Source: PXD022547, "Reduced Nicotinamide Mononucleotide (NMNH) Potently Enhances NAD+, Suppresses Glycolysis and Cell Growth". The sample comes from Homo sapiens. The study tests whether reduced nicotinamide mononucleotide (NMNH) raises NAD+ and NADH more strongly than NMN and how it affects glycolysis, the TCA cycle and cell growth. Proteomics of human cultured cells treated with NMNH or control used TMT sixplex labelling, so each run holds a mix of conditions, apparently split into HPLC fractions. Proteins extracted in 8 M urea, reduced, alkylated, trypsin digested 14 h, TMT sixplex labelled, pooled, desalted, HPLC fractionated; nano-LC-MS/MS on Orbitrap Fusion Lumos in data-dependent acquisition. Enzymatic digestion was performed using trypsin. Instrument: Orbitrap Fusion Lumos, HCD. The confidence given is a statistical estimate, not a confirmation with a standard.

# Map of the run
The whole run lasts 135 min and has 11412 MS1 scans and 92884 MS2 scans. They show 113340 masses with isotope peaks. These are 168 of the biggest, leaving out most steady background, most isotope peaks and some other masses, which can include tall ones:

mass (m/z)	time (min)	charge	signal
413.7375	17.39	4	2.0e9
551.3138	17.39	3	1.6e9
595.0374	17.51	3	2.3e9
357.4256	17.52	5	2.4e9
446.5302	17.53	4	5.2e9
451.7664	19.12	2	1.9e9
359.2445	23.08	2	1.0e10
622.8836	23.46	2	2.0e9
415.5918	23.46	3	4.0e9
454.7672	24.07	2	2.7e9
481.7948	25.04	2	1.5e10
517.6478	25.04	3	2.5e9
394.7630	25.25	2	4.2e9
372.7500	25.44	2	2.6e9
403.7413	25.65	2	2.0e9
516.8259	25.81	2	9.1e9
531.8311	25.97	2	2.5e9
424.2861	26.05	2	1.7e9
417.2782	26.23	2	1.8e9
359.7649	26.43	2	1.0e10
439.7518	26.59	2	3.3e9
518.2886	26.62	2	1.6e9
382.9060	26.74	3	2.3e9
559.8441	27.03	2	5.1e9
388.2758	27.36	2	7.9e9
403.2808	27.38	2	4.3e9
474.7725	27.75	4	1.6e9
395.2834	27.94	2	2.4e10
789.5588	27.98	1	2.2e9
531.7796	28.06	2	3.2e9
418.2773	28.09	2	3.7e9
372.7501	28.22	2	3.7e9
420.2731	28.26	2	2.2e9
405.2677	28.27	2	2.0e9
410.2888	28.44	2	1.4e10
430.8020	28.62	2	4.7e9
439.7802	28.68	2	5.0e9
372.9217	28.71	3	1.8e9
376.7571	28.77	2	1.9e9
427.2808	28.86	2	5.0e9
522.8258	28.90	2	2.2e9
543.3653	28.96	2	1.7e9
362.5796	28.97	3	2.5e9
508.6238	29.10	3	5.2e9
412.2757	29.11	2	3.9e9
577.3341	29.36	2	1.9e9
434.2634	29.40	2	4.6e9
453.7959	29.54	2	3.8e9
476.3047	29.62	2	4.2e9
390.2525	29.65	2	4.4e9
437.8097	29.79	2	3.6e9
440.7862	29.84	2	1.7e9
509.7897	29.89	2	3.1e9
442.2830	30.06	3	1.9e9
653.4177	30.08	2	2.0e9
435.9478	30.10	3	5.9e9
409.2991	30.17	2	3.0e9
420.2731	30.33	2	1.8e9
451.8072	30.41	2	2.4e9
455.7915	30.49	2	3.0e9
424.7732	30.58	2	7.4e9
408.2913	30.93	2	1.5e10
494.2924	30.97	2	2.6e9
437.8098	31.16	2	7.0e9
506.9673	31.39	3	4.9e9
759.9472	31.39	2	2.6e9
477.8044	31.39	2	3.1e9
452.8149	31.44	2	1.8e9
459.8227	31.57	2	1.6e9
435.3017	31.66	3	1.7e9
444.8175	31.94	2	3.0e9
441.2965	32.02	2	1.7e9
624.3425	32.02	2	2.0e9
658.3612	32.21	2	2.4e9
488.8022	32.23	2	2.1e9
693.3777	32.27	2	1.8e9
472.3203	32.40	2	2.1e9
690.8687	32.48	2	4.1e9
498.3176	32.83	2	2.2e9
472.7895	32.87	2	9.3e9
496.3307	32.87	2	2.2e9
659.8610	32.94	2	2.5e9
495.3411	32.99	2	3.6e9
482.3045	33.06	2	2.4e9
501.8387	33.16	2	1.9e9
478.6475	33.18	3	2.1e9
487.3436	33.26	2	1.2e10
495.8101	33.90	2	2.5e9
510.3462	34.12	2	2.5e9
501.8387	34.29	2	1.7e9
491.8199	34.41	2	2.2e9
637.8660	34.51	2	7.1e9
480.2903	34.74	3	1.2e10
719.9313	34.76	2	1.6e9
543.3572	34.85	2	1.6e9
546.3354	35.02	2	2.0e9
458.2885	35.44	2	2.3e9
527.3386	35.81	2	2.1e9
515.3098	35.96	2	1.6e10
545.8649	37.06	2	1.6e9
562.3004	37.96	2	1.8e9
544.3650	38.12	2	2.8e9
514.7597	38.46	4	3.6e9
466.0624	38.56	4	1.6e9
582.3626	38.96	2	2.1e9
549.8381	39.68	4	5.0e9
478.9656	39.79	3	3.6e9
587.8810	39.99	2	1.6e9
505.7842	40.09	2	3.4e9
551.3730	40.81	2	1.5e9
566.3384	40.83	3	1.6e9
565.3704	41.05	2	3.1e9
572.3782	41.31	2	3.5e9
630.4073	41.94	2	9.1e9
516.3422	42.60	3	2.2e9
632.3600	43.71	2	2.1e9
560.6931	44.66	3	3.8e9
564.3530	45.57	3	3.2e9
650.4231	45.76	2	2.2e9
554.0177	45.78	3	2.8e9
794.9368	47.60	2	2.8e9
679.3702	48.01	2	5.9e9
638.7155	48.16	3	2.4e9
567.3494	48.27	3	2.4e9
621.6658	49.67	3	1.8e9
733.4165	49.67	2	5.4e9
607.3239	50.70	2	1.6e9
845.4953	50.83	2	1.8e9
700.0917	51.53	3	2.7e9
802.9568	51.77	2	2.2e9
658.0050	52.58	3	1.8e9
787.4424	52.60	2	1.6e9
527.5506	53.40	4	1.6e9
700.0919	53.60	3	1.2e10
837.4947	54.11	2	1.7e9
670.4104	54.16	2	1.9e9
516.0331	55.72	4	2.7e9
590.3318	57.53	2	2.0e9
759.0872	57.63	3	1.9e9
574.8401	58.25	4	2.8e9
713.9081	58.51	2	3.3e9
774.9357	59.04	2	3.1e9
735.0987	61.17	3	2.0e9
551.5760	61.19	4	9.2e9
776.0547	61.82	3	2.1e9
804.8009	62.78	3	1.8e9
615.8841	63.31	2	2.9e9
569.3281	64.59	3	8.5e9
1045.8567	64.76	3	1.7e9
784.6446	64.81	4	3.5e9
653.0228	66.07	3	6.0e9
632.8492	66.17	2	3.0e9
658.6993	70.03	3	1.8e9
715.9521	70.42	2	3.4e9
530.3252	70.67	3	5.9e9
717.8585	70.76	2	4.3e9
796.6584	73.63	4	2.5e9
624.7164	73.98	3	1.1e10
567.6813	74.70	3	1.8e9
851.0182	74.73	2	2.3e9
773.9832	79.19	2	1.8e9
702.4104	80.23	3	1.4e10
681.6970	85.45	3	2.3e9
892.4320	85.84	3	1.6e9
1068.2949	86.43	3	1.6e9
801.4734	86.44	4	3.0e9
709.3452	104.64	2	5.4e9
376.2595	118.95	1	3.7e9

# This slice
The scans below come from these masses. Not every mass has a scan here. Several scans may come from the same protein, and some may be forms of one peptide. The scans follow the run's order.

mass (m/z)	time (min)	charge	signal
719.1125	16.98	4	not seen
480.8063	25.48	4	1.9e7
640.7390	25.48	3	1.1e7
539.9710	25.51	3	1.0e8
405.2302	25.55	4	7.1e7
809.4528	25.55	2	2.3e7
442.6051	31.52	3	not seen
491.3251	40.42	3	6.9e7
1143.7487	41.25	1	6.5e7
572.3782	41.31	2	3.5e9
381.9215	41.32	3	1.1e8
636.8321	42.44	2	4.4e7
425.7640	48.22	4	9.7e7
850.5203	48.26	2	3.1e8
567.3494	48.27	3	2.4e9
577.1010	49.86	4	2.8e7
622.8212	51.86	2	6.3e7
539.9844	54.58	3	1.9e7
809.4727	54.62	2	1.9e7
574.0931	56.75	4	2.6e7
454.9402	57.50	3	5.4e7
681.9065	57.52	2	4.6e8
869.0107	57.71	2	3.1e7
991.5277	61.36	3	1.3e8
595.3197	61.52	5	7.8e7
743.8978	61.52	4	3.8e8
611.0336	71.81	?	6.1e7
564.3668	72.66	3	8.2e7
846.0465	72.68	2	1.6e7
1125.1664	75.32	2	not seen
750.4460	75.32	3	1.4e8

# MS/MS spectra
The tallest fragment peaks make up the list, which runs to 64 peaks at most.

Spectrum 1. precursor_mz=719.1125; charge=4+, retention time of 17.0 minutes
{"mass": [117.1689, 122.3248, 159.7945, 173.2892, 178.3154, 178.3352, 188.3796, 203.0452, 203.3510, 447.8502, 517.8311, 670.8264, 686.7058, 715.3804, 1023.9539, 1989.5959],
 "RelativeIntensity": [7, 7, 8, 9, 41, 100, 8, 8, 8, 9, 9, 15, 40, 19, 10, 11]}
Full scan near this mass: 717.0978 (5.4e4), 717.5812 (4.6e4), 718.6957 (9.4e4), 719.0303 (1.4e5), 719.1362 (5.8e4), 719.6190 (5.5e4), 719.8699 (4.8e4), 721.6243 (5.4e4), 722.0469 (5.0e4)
Ranked matches: none found

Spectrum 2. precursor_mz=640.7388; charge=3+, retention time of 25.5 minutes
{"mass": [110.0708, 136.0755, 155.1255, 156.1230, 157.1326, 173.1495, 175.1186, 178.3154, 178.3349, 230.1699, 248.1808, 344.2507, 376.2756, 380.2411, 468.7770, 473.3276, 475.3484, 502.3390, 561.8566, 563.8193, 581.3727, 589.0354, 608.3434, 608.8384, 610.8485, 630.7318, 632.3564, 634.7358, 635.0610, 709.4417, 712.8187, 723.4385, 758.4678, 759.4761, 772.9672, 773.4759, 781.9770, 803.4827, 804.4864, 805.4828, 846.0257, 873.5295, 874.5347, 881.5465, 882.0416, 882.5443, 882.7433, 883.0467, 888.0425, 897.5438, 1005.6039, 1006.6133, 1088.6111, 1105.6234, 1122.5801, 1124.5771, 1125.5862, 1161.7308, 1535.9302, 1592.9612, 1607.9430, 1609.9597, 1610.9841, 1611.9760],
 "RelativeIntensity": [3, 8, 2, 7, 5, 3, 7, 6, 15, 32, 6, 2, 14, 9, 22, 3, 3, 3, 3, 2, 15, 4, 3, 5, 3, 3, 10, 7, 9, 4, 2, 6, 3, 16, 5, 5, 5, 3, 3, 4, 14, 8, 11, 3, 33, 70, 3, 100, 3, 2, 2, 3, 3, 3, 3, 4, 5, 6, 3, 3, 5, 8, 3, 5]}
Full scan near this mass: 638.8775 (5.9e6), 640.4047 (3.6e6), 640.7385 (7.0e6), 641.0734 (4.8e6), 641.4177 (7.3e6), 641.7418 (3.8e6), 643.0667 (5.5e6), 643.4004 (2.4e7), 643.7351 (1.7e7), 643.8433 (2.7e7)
Ranked matches:
* [TMT6plex]-GK[TMT6plex]DASGNK[TMT6plex]VK[TMT6plex]	98%
Protein: Phosphoglycerate kinase 1 (PGK1, P00558)
Marked peaks:
- y1, 376.2756
- y2, 475.3484
- y5++, 502.3390
- y7, 1161.7308
- y7++, 581.3727
- b3, 759.4761
- b3++, 380.2411
- b7, 1088.6111
- b8++, 723.4385
- b9++, 772.9672
- parent-H2O+++, 634.7358
- parent-NH3+++, 635.0610
- cleaved tag, 230.1699
- b9++ M+1, 773.4759

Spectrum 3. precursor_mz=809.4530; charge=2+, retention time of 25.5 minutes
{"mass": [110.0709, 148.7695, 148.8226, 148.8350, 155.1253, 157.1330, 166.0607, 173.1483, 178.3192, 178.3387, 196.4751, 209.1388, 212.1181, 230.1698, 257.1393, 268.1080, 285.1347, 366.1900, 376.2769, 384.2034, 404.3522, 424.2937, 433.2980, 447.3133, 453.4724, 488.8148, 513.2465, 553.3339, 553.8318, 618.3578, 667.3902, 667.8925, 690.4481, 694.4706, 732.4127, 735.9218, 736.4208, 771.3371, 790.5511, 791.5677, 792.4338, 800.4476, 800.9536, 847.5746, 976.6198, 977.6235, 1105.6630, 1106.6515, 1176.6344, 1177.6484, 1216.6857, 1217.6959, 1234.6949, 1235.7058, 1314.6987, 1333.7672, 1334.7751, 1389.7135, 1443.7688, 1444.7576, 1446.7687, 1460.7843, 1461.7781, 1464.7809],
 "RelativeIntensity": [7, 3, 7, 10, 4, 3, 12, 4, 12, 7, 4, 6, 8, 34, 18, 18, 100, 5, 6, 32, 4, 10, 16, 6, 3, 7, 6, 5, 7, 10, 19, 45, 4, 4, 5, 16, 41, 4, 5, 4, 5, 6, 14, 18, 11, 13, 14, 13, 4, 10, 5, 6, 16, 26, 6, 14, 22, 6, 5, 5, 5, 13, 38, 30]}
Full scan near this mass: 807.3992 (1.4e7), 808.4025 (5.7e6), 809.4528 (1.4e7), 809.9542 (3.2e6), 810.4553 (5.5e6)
Ranked matches:
* FHVEEEGK[TMT6plex]GK[TMT6plex]	99%
Protein: Phosphoglycerate kinase 1 (PGK1, P00558)
Marked peaks:
- y1, 376.2769
- y2, 433.2980
- y3, 790.5511
- y4, 847.5746
- y5, 976.6198
- y5++, 488.8148
- y6, 1105.6630
- y6++, 553.3339
- y7, 1234.6949
- y8, 1333.7672
- y8++, 667.3902
- y9++, 735.9218
- b2, 285.1347
- b3, 384.2034
- b4, 513.2465
- b6, 771.3371
- y7-H2O, 1216.6857
- b3-H2O, 366.1900
- a2, 257.1393
- parent-H2O++, 800.4476
- imm(H), 110.0709
- cleaved tag, 230.1698
- y5 M+1, 977.6235
- y7-H2O M+1, 1217.6959
- y8 M+1, 1334.7751

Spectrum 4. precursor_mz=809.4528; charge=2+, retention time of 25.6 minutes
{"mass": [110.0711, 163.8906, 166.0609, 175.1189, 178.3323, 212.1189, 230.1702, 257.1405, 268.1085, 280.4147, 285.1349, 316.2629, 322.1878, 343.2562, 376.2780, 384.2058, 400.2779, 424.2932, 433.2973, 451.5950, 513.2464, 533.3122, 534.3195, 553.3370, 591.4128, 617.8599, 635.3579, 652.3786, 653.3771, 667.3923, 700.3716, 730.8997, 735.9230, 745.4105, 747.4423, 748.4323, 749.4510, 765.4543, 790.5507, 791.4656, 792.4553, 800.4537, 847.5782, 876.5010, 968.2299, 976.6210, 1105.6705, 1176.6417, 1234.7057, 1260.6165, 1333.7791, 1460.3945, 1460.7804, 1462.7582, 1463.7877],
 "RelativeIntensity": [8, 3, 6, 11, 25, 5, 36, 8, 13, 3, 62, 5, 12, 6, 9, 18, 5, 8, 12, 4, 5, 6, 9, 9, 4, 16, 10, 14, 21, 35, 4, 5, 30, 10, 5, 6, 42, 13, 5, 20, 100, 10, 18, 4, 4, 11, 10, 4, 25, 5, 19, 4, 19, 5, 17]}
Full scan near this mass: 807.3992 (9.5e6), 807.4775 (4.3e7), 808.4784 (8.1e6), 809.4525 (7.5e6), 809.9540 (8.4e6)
The same precursor as scan 3 and at about the same time. Recurring here: that scan's y4, y5, y6, y6++, y7, y8, y8++ and y9++.
Ranked matches:
* FHVEEEGK[TMT6plex]GK[TMT6plex]	99%
Protein: Phosphoglycerate kinase 1 (PGK1, P00558)
Marked peaks:
- y1, 376.2780
- y2, 433.2973
- y3, 790.5507
- y4, 847.5782
- y5, 976.6210
- y6, 1105.6705
- y6++, 553.3370
- y7, 1234.7057
- y7++, 617.8599
- y8, 1333.7791
- y8++, 667.3923
- y9++, 735.9230
- b2, 285.1349
- b3, 384.2058
- b4, 513.2464
- a2, 257.1405
- parent-H2O++, 800.4537
- imm(H), 110.0711
- cleaved tag, 230.1702

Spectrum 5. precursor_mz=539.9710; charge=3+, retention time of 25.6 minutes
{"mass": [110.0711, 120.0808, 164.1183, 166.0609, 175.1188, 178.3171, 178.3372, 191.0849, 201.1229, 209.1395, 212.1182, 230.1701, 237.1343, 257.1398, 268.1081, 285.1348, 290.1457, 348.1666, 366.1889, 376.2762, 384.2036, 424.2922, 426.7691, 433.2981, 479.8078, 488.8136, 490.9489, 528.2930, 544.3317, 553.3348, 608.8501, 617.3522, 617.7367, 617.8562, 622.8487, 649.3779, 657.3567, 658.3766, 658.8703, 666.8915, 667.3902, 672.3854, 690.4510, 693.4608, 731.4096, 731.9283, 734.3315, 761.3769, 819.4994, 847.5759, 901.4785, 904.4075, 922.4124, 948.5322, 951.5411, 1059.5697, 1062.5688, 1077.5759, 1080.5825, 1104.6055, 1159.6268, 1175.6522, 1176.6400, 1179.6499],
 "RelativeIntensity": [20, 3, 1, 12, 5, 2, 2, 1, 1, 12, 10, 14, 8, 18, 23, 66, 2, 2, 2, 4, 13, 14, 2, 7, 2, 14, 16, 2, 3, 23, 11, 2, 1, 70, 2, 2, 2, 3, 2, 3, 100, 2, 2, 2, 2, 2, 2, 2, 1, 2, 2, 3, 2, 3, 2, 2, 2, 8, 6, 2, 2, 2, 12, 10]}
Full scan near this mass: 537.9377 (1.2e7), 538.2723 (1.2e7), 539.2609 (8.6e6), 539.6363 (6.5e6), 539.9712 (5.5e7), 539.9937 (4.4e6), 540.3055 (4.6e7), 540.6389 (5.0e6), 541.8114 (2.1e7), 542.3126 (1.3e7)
Same neutral mass as scan 4, at another charge and at about the same time. Recurring here: scan 4's b2, b3, y1, y2, y4, y6++, y7++ and y8++.
Ranked matches:
* FHVEEEGK[TMT6plex]GK[TMT6plex]	99%
Protein: Phosphoglycerate kinase 1 (PGK1, P00558)
Marked peaks:
- y1, 376.2762
- y2, 433.2981
- y4, 847.5759
- y4++, 424.2922
- y5++, 488.8136
- y6++, 553.3348
- y7++, 617.8562
- y8++, 667.3902
- y9+++, 490.9489
- b2, 285.1348
- b3, 384.2036
- y5-H2O++, 479.8078
- y6-H2O++, 544.3317
- y7-H2O++, 608.8501
- b3-H2O, 366.1889
- a2, 257.1398
- int. HV-CO, 209.1395
- int. HV, 237.1343
- imm(H), 110.0711
- imm(F), 120.0808
- cleaved tag, 230.1701

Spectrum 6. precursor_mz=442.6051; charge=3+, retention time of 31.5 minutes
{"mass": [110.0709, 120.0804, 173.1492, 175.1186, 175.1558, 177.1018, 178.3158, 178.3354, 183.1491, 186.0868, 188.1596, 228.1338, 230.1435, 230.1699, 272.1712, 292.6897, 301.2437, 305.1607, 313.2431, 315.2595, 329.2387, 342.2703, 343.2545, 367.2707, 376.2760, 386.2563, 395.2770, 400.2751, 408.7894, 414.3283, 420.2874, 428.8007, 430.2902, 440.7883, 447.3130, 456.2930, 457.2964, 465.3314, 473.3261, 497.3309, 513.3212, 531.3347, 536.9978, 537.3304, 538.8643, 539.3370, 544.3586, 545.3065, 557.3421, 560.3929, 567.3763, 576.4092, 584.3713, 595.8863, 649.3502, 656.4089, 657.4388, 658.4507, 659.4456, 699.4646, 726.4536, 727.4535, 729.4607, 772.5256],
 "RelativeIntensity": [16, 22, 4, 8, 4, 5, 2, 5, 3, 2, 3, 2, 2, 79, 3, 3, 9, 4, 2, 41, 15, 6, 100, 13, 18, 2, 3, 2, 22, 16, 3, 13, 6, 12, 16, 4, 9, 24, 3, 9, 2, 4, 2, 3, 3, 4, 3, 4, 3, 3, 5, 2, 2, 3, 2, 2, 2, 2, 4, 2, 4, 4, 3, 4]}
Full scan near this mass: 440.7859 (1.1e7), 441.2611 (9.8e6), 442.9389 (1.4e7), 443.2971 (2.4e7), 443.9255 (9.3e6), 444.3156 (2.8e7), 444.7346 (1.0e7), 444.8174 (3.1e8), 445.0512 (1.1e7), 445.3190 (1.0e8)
Ranked matches:
* AGGFLM[Oxidation]K[TMT6plex]K[TMT6plex]	75%
* anything else	25%
Protein: Phosphoglycerate kinase 1 (PGK1, P00558), if the peptide is right
Marked peaks:
- y1, 376.2760
- y2++, 367.2707
- y3++, 440.7883
- y4++, 497.3309
- b3, 186.0868
- y3-CH4SO++, 408.7894
- y4-CH4SO++, 465.3314
- imm(F), 120.0804
- cleaved tag, 230.1699

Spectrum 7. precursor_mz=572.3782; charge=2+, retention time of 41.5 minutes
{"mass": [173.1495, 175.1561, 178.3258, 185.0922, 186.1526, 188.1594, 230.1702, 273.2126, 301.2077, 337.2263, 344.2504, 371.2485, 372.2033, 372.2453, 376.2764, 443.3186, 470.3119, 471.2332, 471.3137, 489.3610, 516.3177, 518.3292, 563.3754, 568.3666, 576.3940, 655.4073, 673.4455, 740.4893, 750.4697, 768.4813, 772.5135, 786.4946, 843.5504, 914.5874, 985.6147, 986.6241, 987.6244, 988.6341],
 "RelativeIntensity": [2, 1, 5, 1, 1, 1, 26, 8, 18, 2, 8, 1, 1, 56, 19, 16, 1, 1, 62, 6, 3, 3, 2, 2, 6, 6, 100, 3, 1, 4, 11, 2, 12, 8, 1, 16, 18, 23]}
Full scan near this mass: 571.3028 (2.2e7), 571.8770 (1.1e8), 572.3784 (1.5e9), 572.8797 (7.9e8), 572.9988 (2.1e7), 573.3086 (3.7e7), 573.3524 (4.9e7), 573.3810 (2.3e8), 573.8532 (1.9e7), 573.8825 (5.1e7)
Ranked matches:
* [TMT6plex]-AAVPSIK[TMT6plex]	99%
Protein: Phosphoglycerate kinase 1 (PGK1, P00558)
Marked peaks:
- y1, 376.2764
- y2, 489.3610
- y3, 576.3940
- y4, 673.4455
- y4++, 337.2263
- y5, 772.5135
- y6, 843.5504
- b1, 301.2077
- b2, 372.2453
- b3, 471.3137
- b4, 568.3666
- b6, 768.4813
- b6-H2O, 750.4697
- a1, 273.2126
- a2, 344.2504
- a3, 443.3186
- a6, 740.4893
- parent-H2O++, 563.3754
- int. PS, 185.0922
- cleaved tag, 230.1702

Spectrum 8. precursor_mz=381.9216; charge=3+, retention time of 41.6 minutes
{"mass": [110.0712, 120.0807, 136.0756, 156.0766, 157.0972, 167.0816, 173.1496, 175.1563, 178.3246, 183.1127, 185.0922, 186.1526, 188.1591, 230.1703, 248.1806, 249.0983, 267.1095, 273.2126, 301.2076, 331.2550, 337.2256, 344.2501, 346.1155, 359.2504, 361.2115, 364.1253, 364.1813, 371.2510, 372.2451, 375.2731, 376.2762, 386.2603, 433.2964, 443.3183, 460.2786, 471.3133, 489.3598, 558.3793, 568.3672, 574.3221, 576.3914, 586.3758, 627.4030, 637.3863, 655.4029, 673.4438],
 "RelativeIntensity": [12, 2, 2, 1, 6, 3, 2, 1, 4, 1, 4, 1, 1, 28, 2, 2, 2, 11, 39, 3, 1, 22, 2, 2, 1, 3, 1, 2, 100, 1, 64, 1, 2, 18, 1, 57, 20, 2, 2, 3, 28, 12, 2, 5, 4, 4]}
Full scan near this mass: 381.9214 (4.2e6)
The same neutral mass as scan 7, at another charge and at about the same time. Shared peaks include scan 7's b2, b3, b4, y1, y2, y3, y4 and y4++.
Ranked matches:
* [TMT6plex]-AAVPSIK[TMT6plex]	99%
Protein: Phosphoglycerate kinase 1 (PGK1, P00558)
Marked peaks:
- y1, 376.2762
- y2, 489.3598
- y3, 576.3914
- y4, 673.4438
- y4++, 337.2256
- b1, 301.2076
- b2, 372.2451
- b3, 471.3133
- b4, 568.3672
- b5, 655.4029
- y1-NH3, 359.2504
- y3-H2O, 558.3793
- b5-H2O, 637.3863
- a1, 273.2126
- a2, 344.2501
- a3, 443.3183
- a5, 627.4030
- int. PS-CO, 157.0972
- int. PS-H2O, 167.0816
- int. PS, 185.0922
- cleaved tag, 230.1703

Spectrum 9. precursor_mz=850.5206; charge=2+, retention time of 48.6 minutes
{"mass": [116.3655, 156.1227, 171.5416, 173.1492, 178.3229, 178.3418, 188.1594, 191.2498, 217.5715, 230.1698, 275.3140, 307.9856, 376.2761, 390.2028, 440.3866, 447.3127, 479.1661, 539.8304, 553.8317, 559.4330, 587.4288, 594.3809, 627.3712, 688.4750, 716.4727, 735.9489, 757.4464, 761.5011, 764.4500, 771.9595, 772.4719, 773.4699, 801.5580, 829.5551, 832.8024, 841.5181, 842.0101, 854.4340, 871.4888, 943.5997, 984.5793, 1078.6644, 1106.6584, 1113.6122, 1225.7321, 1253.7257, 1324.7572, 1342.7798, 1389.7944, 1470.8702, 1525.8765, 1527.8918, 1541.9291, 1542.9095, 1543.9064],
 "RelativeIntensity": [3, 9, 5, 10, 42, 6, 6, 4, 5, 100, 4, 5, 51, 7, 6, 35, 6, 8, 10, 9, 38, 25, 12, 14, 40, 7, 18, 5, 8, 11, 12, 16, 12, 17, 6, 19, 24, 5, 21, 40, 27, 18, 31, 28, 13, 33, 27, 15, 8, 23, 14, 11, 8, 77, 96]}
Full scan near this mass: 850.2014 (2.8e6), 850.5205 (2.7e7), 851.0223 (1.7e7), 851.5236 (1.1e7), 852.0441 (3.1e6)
Ranked matches:
* [TMT6plex]-K[TMT6plex]ELNYFAK[TMT6plex]	99%
Protein: Phosphoglycerate kinase 1 (PGK1, P00558)
Marked peaks:
- y1, 376.2761
- y2, 447.3127
- y3, 594.3809
- y4, 757.4464
- y5, 871.4888
- y6, 984.5793
- y7, 1113.6122
- b1, 587.4288
- b2, 716.4727
- b3, 829.5551
- b4, 943.5997
- b5, 1106.6584
- b5++, 553.8317
- b6, 1253.7257
- b6++, 627.3712
- b7, 1324.7572
- a1, 559.4330
- a2, 688.4750
- a3, 801.5580
- a5, 1078.6644
- a6, 1225.7321
- parent-H2O++, 841.5181
- parent-NH3++, 842.0101
- cleaved tag, 230.1698

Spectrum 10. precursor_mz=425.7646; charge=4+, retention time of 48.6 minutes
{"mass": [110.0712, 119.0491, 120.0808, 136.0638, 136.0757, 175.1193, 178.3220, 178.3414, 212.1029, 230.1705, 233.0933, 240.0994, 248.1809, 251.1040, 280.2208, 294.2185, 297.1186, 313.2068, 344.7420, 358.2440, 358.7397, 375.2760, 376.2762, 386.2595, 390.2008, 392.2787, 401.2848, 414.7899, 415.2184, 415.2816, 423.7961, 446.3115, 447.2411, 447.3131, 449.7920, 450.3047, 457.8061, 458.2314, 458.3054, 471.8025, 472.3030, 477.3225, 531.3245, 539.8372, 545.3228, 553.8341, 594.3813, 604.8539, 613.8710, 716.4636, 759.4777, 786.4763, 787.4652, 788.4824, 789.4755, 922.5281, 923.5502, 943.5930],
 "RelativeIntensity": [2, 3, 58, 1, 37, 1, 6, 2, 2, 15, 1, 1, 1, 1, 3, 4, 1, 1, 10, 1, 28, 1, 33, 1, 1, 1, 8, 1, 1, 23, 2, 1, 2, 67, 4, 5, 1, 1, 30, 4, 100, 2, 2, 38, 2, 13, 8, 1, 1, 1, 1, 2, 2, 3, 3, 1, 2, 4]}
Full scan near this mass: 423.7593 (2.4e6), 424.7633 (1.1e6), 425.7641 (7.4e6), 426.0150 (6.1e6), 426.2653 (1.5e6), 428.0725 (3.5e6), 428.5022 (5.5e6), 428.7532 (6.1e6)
Same neutral mass as scan 9, in a different charge state and at about the same time. Shared peaks include scan 9's b4, b5++, y1, y2 and y3.
Ranked matches:
* [TMT6plex]-K[TMT6plex]ELNYFAK[TMT6plex]	99%
Protein: Phosphoglycerate kinase 1 (PGK1, P00558)
Marked peaks:
- y1, 376.2762
- y2, 447.3131
- y3, 594.3813
- b1++, 294.2185
- b2++, 358.7397
- b3++, 415.2816
- b4, 943.5930
- b4++, 472.3030
- b5++, 553.8341
- b5-NH3++, 545.3228
- imm(F), 120.0808
- imm(Y), 136.0757
- cleaved tag, 230.1705

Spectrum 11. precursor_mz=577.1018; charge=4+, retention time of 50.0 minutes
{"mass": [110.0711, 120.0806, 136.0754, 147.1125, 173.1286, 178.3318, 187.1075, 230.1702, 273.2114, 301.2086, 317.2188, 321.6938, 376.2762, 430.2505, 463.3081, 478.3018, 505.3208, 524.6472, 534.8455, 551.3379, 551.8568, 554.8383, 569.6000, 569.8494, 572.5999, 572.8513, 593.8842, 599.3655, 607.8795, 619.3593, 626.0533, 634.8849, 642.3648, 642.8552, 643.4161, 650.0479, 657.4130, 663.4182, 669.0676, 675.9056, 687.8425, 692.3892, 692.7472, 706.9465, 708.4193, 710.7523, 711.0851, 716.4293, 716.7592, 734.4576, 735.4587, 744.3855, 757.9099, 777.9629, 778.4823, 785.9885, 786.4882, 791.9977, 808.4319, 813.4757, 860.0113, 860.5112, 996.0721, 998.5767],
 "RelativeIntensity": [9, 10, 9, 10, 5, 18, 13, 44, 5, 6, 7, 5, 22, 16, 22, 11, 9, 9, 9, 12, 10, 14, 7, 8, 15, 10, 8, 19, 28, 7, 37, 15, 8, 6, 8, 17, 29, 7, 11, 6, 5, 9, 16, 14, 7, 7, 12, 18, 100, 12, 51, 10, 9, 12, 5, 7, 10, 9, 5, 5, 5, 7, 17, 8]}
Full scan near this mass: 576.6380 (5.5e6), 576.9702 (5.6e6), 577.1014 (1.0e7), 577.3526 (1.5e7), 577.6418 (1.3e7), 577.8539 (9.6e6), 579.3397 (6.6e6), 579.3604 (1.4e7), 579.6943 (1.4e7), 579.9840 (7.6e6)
Ranked matches:
* [TMT6plex]-AEPAK[TMT6plex]IEAFRASLSK[TMT6plex]	99%
Protein: Phosphoglycerate kinase 1 (PGK1, P00558)
Marked peaks:
- y1, 376.2762
- y2, 463.3081
- y4, 663.4182
- y5, 734.4576
- y8++, 554.8383
- y9++, 619.3593
- y10++, 675.9056
- y13+++, 626.0533
- y14+++, 669.0676
- b1, 301.2086
- b2, 430.2505
- b5++, 478.3018
- b6++, 534.8455
- b7++, 599.3655
- b8++, 634.8849
- b9++, 708.4193
- b10+++, 524.6472
- b10-NH3++, 777.9629
- b11-NH3++, 813.4757
- a1, 273.2114
- parent-H2O++++, 572.5999
- parent-NH3++++, 572.8513
- imm(F), 120.0806
- cleaved tag, 230.1702

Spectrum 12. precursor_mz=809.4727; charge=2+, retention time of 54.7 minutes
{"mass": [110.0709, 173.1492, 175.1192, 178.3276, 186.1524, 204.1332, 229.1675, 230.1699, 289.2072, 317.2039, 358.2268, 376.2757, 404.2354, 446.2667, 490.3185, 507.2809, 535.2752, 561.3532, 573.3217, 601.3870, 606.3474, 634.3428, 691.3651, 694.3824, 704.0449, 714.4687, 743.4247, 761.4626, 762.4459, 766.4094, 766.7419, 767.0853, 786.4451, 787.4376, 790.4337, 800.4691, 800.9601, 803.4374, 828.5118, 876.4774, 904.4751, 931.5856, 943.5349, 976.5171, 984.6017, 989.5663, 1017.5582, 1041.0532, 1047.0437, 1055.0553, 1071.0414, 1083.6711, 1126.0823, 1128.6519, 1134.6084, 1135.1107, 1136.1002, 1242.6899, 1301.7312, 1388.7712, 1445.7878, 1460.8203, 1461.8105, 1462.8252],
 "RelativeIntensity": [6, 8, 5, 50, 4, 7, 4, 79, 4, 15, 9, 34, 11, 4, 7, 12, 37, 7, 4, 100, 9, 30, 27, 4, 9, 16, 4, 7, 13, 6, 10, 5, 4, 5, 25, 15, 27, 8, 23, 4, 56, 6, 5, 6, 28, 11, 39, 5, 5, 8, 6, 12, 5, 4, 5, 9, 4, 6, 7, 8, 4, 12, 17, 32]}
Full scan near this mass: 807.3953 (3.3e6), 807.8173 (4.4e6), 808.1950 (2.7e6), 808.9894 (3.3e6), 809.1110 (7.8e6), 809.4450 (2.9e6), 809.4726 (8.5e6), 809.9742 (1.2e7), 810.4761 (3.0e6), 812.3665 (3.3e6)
Ranked matches:
* [TMT6plex]-SSMVGVNLPQK[TMT6plex]	99%
Protein: Phosphoglycerate kinase 1 (PGK1, P00558)
Marked peaks:
- y1, 376.2757
- y3, 601.3870
- y4, 714.4687
- y5, 828.5118
- y7, 984.6017
- y8, 1083.6711
- b1, 317.2039
- b2, 404.2354
- b3, 535.2752
- b4, 634.3428
- b5, 691.3651
- b6, 790.4337
- b7, 904.4751
- b8, 1017.5582
- a1, 289.2072
- a3, 507.2809
- a4, 606.3474
- a7, 876.4774
- a8, 989.5663
- parent-H2O++, 800.4691
- parent-NH3++, 800.9601
- cleaved tag, 230.1699

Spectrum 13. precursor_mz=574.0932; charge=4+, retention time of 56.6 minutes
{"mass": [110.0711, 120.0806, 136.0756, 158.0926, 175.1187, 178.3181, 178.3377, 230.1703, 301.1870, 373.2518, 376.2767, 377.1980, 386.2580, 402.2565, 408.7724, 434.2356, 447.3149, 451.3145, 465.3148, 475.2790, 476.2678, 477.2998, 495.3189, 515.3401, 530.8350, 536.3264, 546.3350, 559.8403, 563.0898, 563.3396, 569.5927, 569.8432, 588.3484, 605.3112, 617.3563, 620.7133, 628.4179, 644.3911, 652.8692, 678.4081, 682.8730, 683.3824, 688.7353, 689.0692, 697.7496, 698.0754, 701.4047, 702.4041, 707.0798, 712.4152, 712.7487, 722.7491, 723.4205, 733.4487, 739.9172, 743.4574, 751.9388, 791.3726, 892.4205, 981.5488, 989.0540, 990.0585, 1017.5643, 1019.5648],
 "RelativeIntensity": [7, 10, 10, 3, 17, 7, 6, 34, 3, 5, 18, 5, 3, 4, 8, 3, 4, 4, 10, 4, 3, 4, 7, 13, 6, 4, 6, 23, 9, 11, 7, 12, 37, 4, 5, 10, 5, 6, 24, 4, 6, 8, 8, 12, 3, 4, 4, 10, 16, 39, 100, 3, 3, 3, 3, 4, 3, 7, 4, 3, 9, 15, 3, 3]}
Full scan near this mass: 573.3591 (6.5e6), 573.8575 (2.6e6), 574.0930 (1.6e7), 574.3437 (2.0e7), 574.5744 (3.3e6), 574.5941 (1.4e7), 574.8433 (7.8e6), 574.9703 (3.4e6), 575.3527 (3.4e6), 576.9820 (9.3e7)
Ranked matches:
* [TMT6plex]-GTK[TMT6plex]ALMDEVVK[TMT6plex]ATSR	99%
Protein: Phosphoglycerate kinase 1 (PGK1, P00558)
Marked peaks:
- y1, 175.1187
- y4, 434.2356
- y7++, 495.3189
- y8++, 559.8403
- y9++, 617.3563
- y10++, 682.8730
- b3++, 373.2518
- b4++, 408.7724
- b5++, 465.3148
- b6++, 530.8350
- b7++, 588.3484
- b8++, 652.8692
- b9++, 702.4041
- b10++, 751.9388
- b11+++, 620.7133
- b12+++, 644.3911
- b14+++, 707.0798
- y1-NH3, 158.0926
- parent-H2O++++, 569.5927
- parent-NH3++++, 569.8432
- cleaved tag, 230.1703

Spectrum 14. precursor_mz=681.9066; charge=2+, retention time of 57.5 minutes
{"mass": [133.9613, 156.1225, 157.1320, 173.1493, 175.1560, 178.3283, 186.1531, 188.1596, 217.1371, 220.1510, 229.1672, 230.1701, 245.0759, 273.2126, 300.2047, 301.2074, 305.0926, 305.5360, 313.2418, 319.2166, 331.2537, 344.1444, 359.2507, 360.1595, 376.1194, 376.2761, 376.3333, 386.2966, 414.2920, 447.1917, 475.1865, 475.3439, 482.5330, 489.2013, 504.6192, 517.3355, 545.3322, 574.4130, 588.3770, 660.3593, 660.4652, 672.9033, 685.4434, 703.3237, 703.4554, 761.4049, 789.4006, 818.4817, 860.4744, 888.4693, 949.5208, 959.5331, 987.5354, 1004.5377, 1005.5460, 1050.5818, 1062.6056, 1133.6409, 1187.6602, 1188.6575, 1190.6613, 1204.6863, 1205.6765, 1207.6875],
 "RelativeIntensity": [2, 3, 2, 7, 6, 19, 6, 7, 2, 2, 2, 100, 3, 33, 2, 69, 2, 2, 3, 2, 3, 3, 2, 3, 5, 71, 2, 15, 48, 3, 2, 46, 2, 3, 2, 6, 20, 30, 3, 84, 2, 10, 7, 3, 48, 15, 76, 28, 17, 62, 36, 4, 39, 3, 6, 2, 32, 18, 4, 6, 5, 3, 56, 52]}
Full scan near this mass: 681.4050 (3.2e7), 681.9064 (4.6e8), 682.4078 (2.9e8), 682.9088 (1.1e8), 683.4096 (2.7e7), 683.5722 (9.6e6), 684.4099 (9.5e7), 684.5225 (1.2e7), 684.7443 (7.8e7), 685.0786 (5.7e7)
Ranked matches:
* [TMT6plex]-ALMDEVVK[TMT6plex]	99%
Protein: Phosphoglycerate kinase 1 (PGK1, P00558)
Marked peaks:
- y1, 376.2761
- y2, 475.3439
- y3, 574.4130
- y4, 703.4554
- y5, 818.4817
- y6, 949.5208
- y7, 1062.6056
- b1, 301.2074
- b2, 414.2920
- b3, 545.3322
- b4, 660.3593
- b5, 789.4006
- b6, 888.4693
- b7, 987.5354
- y1-NH3, 359.2507
- y4-H2O, 685.4434
- a1, 273.2126
- a2, 386.2966
- a3, 517.3355
- a5, 761.4049
- a6, 860.4744
- parent-H2O++, 672.9033
- int. DE, 245.0759
- int. DEV, 344.1444
- int. LMD, 360.1595
- int. MDE, 376.1194
- int. MDEV, 475.1865
- int. LMDE, 489.2013
- cleaved tag, 230.1701

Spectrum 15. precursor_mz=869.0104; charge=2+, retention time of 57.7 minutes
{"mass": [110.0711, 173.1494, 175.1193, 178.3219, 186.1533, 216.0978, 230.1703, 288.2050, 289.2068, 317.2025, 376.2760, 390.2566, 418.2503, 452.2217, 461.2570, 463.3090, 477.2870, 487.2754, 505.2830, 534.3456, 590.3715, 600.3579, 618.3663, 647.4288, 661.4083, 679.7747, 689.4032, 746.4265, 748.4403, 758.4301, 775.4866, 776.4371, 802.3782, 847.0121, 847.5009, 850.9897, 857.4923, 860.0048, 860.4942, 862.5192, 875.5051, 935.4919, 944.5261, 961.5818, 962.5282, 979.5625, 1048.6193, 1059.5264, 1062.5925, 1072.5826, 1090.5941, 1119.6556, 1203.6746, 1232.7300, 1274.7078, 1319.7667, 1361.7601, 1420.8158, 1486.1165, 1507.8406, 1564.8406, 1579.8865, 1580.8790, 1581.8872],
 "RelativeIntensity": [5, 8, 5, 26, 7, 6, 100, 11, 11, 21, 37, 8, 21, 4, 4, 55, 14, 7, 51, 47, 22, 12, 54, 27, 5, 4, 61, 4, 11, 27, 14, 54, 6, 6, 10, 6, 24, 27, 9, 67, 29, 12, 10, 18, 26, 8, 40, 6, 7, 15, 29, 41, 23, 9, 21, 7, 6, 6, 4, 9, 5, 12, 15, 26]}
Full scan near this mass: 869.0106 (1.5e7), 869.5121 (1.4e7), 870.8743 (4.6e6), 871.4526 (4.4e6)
Ranked matches:
* [TMT6plex]-STSLASVSQLASK[TMT6plex]	99%
Protein: CDKN2A-interacting protein (CDKN2AIP, Q9NXV6)
Marked peaks:
- y1, 376.2760
- y2, 463.3090
- y3, 534.3456
- y4, 647.4288
- y5, 775.4866
- y6, 862.5192
- y7, 961.5818
- y8, 1048.6193
- y9, 1119.6556
- y10, 1232.7300
- y11, 1319.7667
- y12, 1420.8158
- b1, 317.2025
- b2, 418.2503
- b3, 505.2830
- b4, 618.3663
- b5, 689.4032
- b6, 776.4371
- b7, 875.5051
- b8, 962.5282
- b9, 1090.5941
- b10, 1203.6746
- b11, 1274.7078
- b12, 1361.7601
- b3-H2O, 487.2754
- b4-H2O, 600.3579
- b6-H2O, 758.4301
- b7-H2O, 857.4923
- b8-H2O, 944.5261
- b9-H2O, 1072.5826
- a1, 289.2068
- a2, 390.2566
- a3, 477.2870
- a4, 590.3715
- a5, 661.4083
- a6, 748.4403
- a9, 1062.5925
- parent-H2O++, 860.0048
- parent-NH3++, 860.4942
- int. SQ, 216.0978
- cleaved tag, 230.1703

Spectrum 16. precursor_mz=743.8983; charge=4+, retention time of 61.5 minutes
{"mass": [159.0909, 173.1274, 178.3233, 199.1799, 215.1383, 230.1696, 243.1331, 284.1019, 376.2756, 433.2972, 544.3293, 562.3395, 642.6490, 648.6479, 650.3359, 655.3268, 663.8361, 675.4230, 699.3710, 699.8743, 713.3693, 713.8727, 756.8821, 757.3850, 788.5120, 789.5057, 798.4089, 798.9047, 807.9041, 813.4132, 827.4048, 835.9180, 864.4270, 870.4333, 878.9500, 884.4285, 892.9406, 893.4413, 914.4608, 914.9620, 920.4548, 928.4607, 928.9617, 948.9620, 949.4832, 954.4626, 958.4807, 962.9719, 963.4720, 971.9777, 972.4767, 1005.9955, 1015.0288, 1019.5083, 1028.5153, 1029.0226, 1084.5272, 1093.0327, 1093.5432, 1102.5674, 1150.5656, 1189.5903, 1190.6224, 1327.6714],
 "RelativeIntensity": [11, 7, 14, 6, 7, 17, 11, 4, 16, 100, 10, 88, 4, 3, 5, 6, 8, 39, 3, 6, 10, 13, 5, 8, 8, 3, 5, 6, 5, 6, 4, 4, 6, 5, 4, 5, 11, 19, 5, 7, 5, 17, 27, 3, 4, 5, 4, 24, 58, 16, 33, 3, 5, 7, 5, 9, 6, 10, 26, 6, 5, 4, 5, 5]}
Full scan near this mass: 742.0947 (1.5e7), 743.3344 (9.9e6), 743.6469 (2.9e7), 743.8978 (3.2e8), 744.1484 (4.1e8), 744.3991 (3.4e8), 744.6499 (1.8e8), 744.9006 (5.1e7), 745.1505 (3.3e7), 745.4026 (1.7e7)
Ranked matches:
* WNTEDK[TMT6plex]VSHVSTGGGASLELLEGK[TMT6plex]	99%
Protein: Phosphoglycerate kinase 1 (PGK1, P00558) (or a close relative)
Marked peaks:
- y1, 376.2756
- y2, 433.2972
- y3, 562.3395
- y4, 675.4230
- y5, 788.5120
- b7, 1102.5674
- b8, 1189.5903
- b9++, 663.8361
- b10++, 713.3693
- b11++, 756.8821
- b13++, 835.9180
- b14++, 864.4270
- b15++, 892.9406
- b16++, 928.4607
- b17++, 971.9777
- b18++, 1028.5153
- b19++, 1093.0327
- y3-H2O, 544.3293
- b2-NH3, 284.1019
- b9-NH3++, 655.3268
- b12-H2O++, 798.4089
- b12-NH3++, 798.9047
- b13-NH3++, 827.4048
- b15-NH3++, 884.4285
- b17-H2O++, 962.9719
- b17-NH3++, 963.4720
- b18-H2O++, 1019.5083
- b19-NH3++, 1084.5272
- int. LE-CO, 215.1383
- int. LE, 243.1331
- imm(W), 159.0909
- cleaved tag, 230.1696
- b10++ M+1, 713.8727
- b11++ M+1, 757.3850
- b15++ M+1, 893.4413
- b16++ M+1, 928.9617
- b17++ M+1, 972.4767
- b18++ M+1, 1029.0226
- b19++ M+1, 1093.5432

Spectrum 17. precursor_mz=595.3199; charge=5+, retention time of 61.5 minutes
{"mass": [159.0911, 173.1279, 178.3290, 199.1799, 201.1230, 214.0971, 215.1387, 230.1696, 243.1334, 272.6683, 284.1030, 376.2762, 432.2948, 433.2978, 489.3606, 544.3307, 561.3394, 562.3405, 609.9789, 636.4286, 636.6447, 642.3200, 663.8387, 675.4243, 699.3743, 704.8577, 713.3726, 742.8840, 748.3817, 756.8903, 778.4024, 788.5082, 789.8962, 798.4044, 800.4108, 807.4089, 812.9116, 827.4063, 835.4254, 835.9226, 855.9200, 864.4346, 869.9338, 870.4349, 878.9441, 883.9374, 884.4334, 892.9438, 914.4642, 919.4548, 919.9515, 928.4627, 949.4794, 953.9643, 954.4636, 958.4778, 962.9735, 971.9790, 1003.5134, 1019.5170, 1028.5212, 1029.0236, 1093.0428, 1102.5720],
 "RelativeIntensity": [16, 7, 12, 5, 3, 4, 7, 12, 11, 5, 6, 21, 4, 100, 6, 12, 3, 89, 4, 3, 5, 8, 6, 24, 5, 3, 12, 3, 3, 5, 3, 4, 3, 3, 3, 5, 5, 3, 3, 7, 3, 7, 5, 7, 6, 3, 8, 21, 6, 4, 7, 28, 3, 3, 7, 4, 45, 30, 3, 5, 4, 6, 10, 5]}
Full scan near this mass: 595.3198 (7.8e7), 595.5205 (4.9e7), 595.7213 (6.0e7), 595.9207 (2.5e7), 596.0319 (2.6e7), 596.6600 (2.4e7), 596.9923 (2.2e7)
The same neutral mass as scan 16, in a different charge state and at about the same time. Shared peaks include scan 16's b17++, b18++, b19++, y1, y2, y3, y4 and y5.
Ranked matches:
* WNTEDK[TMT6plex]VSHVSTGGGASLELLEGK[TMT6plex]	99%
Protein: Phosphoglycerate kinase 1 (PGK1, P00558) (or a close relative)
Marked peaks:
- y1, 376.2762
- y2, 433.2978
- y3, 562.3405
- y4, 675.4243
- y5, 788.5082
- b6, 1003.5134
- b7, 1102.5720
- b9++, 663.8387
- b10++, 713.3726
- b11++, 756.8903
- b12++, 807.4089
- b13++, 835.9226
- b14++, 864.4346
- b15++, 892.9438
- b16++, 928.4627
- b17++, 971.9790
- b18++, 1028.5212
- b19++, 1093.0428
- y3-H2O, 544.3307
- y3-H2O++, 272.6683
- b2-NH3, 284.1030
- b10-NH3++, 704.8577
- b11-NH3++, 748.3817
- b12-H2O++, 798.4044
- b13-NH3++, 827.4063
- b14-NH3++, 855.9200
- b15-H2O++, 883.9374
- b15-NH3++, 884.4334
- b16-H2O++, 919.4548
- b16-NH3++, 919.9515
- b17-H2O++, 962.9735
- b18-H2O++, 1019.5170
- int. SL-CO, 173.1279
- int. SL, 201.1230
- int. LE-CO, 215.1387
- int. LE, 243.1334
- imm(W), 159.0911
- cleaved tag, 230.1696
- b18++ M+1, 1029.0236

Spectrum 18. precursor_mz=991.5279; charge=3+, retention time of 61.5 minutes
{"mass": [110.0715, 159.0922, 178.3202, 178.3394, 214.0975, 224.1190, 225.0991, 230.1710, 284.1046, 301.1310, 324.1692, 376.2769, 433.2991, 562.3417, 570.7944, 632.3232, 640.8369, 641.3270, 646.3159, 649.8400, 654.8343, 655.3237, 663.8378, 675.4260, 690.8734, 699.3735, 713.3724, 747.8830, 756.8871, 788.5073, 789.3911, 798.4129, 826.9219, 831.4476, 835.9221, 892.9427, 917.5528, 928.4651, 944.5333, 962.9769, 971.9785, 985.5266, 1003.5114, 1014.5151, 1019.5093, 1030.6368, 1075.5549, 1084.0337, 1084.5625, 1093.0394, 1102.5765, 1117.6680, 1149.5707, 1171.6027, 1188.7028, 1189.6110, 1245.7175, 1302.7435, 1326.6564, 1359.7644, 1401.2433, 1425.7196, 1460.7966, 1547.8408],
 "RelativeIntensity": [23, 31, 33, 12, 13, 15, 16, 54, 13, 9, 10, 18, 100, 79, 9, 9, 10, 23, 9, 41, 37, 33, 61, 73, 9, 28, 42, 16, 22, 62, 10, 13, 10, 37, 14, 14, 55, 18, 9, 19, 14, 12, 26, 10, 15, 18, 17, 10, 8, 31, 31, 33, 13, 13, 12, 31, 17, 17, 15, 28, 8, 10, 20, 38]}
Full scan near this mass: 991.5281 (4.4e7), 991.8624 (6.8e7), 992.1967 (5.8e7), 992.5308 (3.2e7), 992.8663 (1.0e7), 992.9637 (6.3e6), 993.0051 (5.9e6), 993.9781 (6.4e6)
Same neutral mass as scan 17, at another charge and at about the same time. Recurring here: scan 17's b16++, b17++, b19++, y1, y2, y3, y4 and y5.
Ranked matches:
* WNTEDK[TMT6plex]VSHVSTGGGASLELLEGK[TMT6plex]	99%
Protein: Phosphoglycerate kinase 1 (PGK1, P00558) (or a close relative)
Marked peaks:
- y1, 376.2769
- y2, 433.2991
- y3, 562.3417
- y4, 675.4260
- y5, 788.5073
- y6, 917.5528
- y7, 1030.6368
- y8, 1117.6680
- y9, 1188.7028
- y10, 1245.7175
- y11, 1302.7435
- y12, 1359.7644
- y13, 1460.7966
- y14, 1547.8408
- y18++, 985.5266
- b2, 301.1310
- b6, 1003.5114
- b7, 1102.5765
- b8, 1189.6110
- b9, 1326.6564
- b9++, 663.8378
- b10, 1425.7196
- b10++, 713.3724
- b11++, 756.8871
- b13++, 835.9221
- b15++, 892.9427
- b16++, 928.4651
- b17++, 971.9785
- b19++, 1093.0394
- b20++, 1149.5707
- b2-NH3, 284.1046
- b7-H2O, 1084.5625
- b8-H2O, 1171.6027
- b9-H2O++, 654.8343
- b9-NH3++, 655.3237
- b11-H2O++, 747.8830
- b12-H2O++, 798.4129
- b13-H2O++, 826.9219
- b17-H2O++, 962.9769
- b18-H2O++, 1019.5093
- b19-H2O++, 1084.0337
- int. SH, 225.0991
- int. VSH, 324.1692
- imm(H), 110.0715
- imm(W), 159.0922
- cleaved tag, 230.1710

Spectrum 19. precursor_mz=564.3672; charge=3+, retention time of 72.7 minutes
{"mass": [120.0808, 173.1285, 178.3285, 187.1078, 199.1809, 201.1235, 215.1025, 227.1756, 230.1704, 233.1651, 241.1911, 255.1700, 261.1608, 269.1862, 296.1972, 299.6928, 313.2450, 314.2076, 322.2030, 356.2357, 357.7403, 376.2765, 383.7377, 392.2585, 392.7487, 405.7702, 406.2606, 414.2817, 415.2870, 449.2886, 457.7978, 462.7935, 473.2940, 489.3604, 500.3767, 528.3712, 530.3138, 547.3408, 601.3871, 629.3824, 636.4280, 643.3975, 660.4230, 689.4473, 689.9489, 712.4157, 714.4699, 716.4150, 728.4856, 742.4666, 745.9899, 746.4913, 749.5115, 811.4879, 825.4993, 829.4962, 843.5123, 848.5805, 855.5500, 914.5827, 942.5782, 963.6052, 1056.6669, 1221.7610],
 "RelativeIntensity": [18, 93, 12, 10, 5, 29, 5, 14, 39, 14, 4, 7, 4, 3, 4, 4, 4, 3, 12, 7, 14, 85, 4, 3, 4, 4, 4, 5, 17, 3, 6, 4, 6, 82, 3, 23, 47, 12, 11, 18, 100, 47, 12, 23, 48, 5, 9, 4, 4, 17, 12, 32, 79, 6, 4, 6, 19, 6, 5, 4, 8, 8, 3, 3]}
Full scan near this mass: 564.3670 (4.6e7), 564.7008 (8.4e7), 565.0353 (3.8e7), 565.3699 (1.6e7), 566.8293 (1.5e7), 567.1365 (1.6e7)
Ranked matches:
* SLLGK[TMT6plex]DVLFLK[TMT6plex]	99%
Protein: Phosphoglycerate kinase 1 (PGK1, P00558) (or a close relative)
Marked peaks:
- y1, 376.2765
- y2, 489.3604
- y3, 636.4280
- y4, 749.5115
- y5, 848.5805
- y6, 963.6052
- y8++, 689.4473
- y9++, 745.9899
- b2, 201.1235
- b3, 314.2076
- b5, 728.4856
- b6, 843.5123
- b7, 942.5782
- b3-H2O, 296.1972
- b5-NH3++, 356.2357
- b6-H2O, 825.4993
- b7-H2O++, 462.7935
- a2, 173.1285
- a7, 914.5827
- int. DV-CO, 187.1078
- int. LL-CO, 199.1809
- int. DV, 215.1025
- int. LL, 227.1756
- int. LF-CO, 233.1651
- int. LF, 261.1608
- int. GK[TMT6plex], 415.2870
- int. K[TMT6plex]D, 473.2940
- int. LGK[TMT6plex], 528.3712
- int. GK[TMT6plex]D, 530.3138
- int. GK[TMT6plex]DV, 629.3824
- int. LGK[TMT6plex]D, 643.3975
- imm(F), 120.0808
- cleaved tag, 230.1704

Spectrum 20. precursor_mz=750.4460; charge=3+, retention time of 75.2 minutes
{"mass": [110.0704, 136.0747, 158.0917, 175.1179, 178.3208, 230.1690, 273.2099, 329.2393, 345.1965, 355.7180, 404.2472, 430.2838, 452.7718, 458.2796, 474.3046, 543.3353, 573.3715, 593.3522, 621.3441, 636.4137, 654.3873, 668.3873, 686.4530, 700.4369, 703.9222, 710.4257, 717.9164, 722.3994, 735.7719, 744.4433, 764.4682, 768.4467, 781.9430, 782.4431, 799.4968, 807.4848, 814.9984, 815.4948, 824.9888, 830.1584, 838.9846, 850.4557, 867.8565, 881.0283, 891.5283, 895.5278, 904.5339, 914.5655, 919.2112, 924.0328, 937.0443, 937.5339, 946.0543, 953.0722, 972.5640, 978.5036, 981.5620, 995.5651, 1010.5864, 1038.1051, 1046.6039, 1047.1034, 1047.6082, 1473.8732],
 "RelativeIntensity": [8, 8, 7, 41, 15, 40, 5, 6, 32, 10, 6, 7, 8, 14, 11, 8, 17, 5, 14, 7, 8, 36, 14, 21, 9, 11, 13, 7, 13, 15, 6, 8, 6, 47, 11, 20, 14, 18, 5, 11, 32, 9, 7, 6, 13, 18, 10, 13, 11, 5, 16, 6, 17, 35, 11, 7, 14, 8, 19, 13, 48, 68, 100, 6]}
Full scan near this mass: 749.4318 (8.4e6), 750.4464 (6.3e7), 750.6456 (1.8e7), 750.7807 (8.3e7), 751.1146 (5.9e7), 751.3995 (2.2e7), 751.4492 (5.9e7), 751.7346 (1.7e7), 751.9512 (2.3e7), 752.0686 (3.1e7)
Ranked matches:
* [TMT6plex]-DLYTQQK[TMT6plex]VEILTALR	99%
Protein: Protein LZIC (LZIC, Q8WZA0)
Marked peaks:
- y1, 175.1179
- y5, 573.3715
- y6, 686.4530
- y7, 815.4948
- y8, 914.5655
- y9++, 636.4137
- y10++, 700.4369
- y11++, 764.4682
- y12++, 814.9984
- y14++, 953.0722
- b1, 345.1965
- b2, 458.2796
- b3, 621.3441
- b4, 722.3994
- b5, 850.4557
- b6, 978.5036
- b7++, 668.3873
- b8++, 717.9164
- b9++, 782.4431
- b10++, 838.9846
- b11++, 895.5278
- b12++, 946.0543
- b13++, 981.5620
- b14++, 1038.1051
- y1-NH3, 158.0917
- b12-H2O++, 937.0443
- b12-NH3++, 937.5339
- b13-H2O++, 972.5640
- a2, 430.2838
- a3, 593.3522
- parent-H2O+++, 744.4433
- imm(Y), 136.0747
- cleaved tag, 230.1690

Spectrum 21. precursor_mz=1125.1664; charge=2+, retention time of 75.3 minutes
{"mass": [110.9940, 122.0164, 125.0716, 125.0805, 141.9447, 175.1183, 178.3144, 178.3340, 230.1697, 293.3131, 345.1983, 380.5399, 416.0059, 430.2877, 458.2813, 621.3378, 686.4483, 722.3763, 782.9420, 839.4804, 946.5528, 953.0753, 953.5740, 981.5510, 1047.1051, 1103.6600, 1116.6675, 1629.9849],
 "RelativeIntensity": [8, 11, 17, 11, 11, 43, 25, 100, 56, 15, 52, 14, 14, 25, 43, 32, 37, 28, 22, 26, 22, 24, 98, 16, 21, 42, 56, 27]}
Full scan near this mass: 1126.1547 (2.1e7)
The same neutral mass as scan 20, at another charge and at about the same time. The peaks in common include scan 20's b1, b2, b3, b13++, y1, y6 and y14++.
Ranked matches:
* [TMT6plex]-DLYTQQK[TMT6plex]VEILTALR	90%
Protein: Protein LZIC (LZIC, Q8WZA0)
Marked peaks:
- y1, 175.1183
- y6, 686.4483
- y14++, 953.0753
- b1, 345.1983
- b2, 458.2813
- b3, 621.3378
- b13++, 981.5510
- a2, 430.2877
- parent-NH3++, 1116.6675
- cleaved tag, 230.1697

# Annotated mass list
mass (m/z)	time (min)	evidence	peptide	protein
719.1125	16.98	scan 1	unlabelled	-
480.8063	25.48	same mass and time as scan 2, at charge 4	[TMT6plex]-GK[TMT6plex]DASGNK[TMT6plex]VK[TMT6plex]	PGK1
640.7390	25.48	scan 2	[TMT6plex]-GK[TMT6plex]DASGNK[TMT6plex]VK[TMT6plex]	PGK1
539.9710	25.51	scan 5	FHVEEEGK[TMT6plex]GK[TMT6plex]	PGK1
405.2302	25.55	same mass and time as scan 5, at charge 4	FHVEEEGK[TMT6plex]GK[TMT6plex]	PGK1
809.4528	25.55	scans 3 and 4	FHVEEEGK[TMT6plex]GK[TMT6plex]	PGK1
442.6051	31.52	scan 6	AGGFLM[Oxidation]K[TMT6plex]K[TMT6plex] (uncertain)	PGK1, if the peptide is right
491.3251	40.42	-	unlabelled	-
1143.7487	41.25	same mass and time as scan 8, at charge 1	[TMT6plex]-AAVPSIK[TMT6plex]	PGK1
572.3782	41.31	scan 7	[TMT6plex]-AAVPSIK[TMT6plex]	PGK1
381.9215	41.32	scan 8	[TMT6plex]-AAVPSIK[TMT6plex]	PGK1
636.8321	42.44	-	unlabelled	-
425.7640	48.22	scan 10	[TMT6plex]-K[TMT6plex]ELNYFAK[TMT6plex]	PGK1
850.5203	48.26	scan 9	[TMT6plex]-K[TMT6plex]ELNYFAK[TMT6plex]	PGK1
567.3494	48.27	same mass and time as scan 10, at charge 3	[TMT6plex]-K[TMT6plex]ELNYFAK[TMT6plex]	PGK1
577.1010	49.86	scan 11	[TMT6plex]-AEPAK[TMT6plex]IEAFRASLSK[TMT6plex]	PGK1
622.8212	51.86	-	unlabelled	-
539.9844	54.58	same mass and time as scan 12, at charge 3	[TMT6plex]-SSMVGVNLPQK[TMT6plex]	PGK1
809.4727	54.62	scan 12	[TMT6plex]-SSMVGVNLPQK[TMT6plex]	PGK1
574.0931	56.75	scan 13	[TMT6plex]-GTK[TMT6plex]ALMDEVVK[TMT6plex]ATSR	PGK1
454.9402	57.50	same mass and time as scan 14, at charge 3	[TMT6plex]-ALMDEVVK[TMT6plex]	PGK1
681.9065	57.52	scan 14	[TMT6plex]-ALMDEVVK[TMT6plex]	PGK1
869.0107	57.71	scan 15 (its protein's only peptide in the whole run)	[TMT6plex]-STSLASVSQLASK[TMT6plex]	CDKN2AIP (rests on one peptide)
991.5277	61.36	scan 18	WNTEDK[TMT6plex]VSHVSTGGGASLELLEGK[TMT6plex]	PGK1 (or a close relative)
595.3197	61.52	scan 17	WNTEDK[TMT6plex]VSHVSTGGGASLELLEGK[TMT6plex]	PGK1 (or a close relative)
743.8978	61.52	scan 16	WNTEDK[TMT6plex]VSHVSTGGGASLELLEGK[TMT6plex]	PGK1 (or a close relative)
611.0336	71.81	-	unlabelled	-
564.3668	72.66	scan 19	SLLGK[TMT6plex]DVLFLK[TMT6plex]	PGK1 (or a close relative)
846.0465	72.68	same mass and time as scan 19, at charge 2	SLLGK[TMT6plex]DVLFLK[TMT6plex]	PGK1 (or a close relative)
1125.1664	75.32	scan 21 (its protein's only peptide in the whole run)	[TMT6plex]-DLYTQQK[TMT6plex]VEILTALR	LZIC (rests on one peptide)
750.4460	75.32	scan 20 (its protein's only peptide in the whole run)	[TMT6plex]-DLYTQQK[TMT6plex]VEILTALR	LZIC (rests on one peptide)

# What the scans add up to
- Scans 2, 3, 4, 5, 7, 8, 9, 10, 11, 12, 13, 14, 16, 17, 18 and 19: 10 peptides of Phosphoglycerate kinase 1 (PGK1, P00558). These scans cover residues 42-48, 87-97, 124-156, 174-184, 192-199, 351-365 and 383-406 of its 417 residues. 2 of the peptides could also come from a close relative. Scan 6 may belong here too.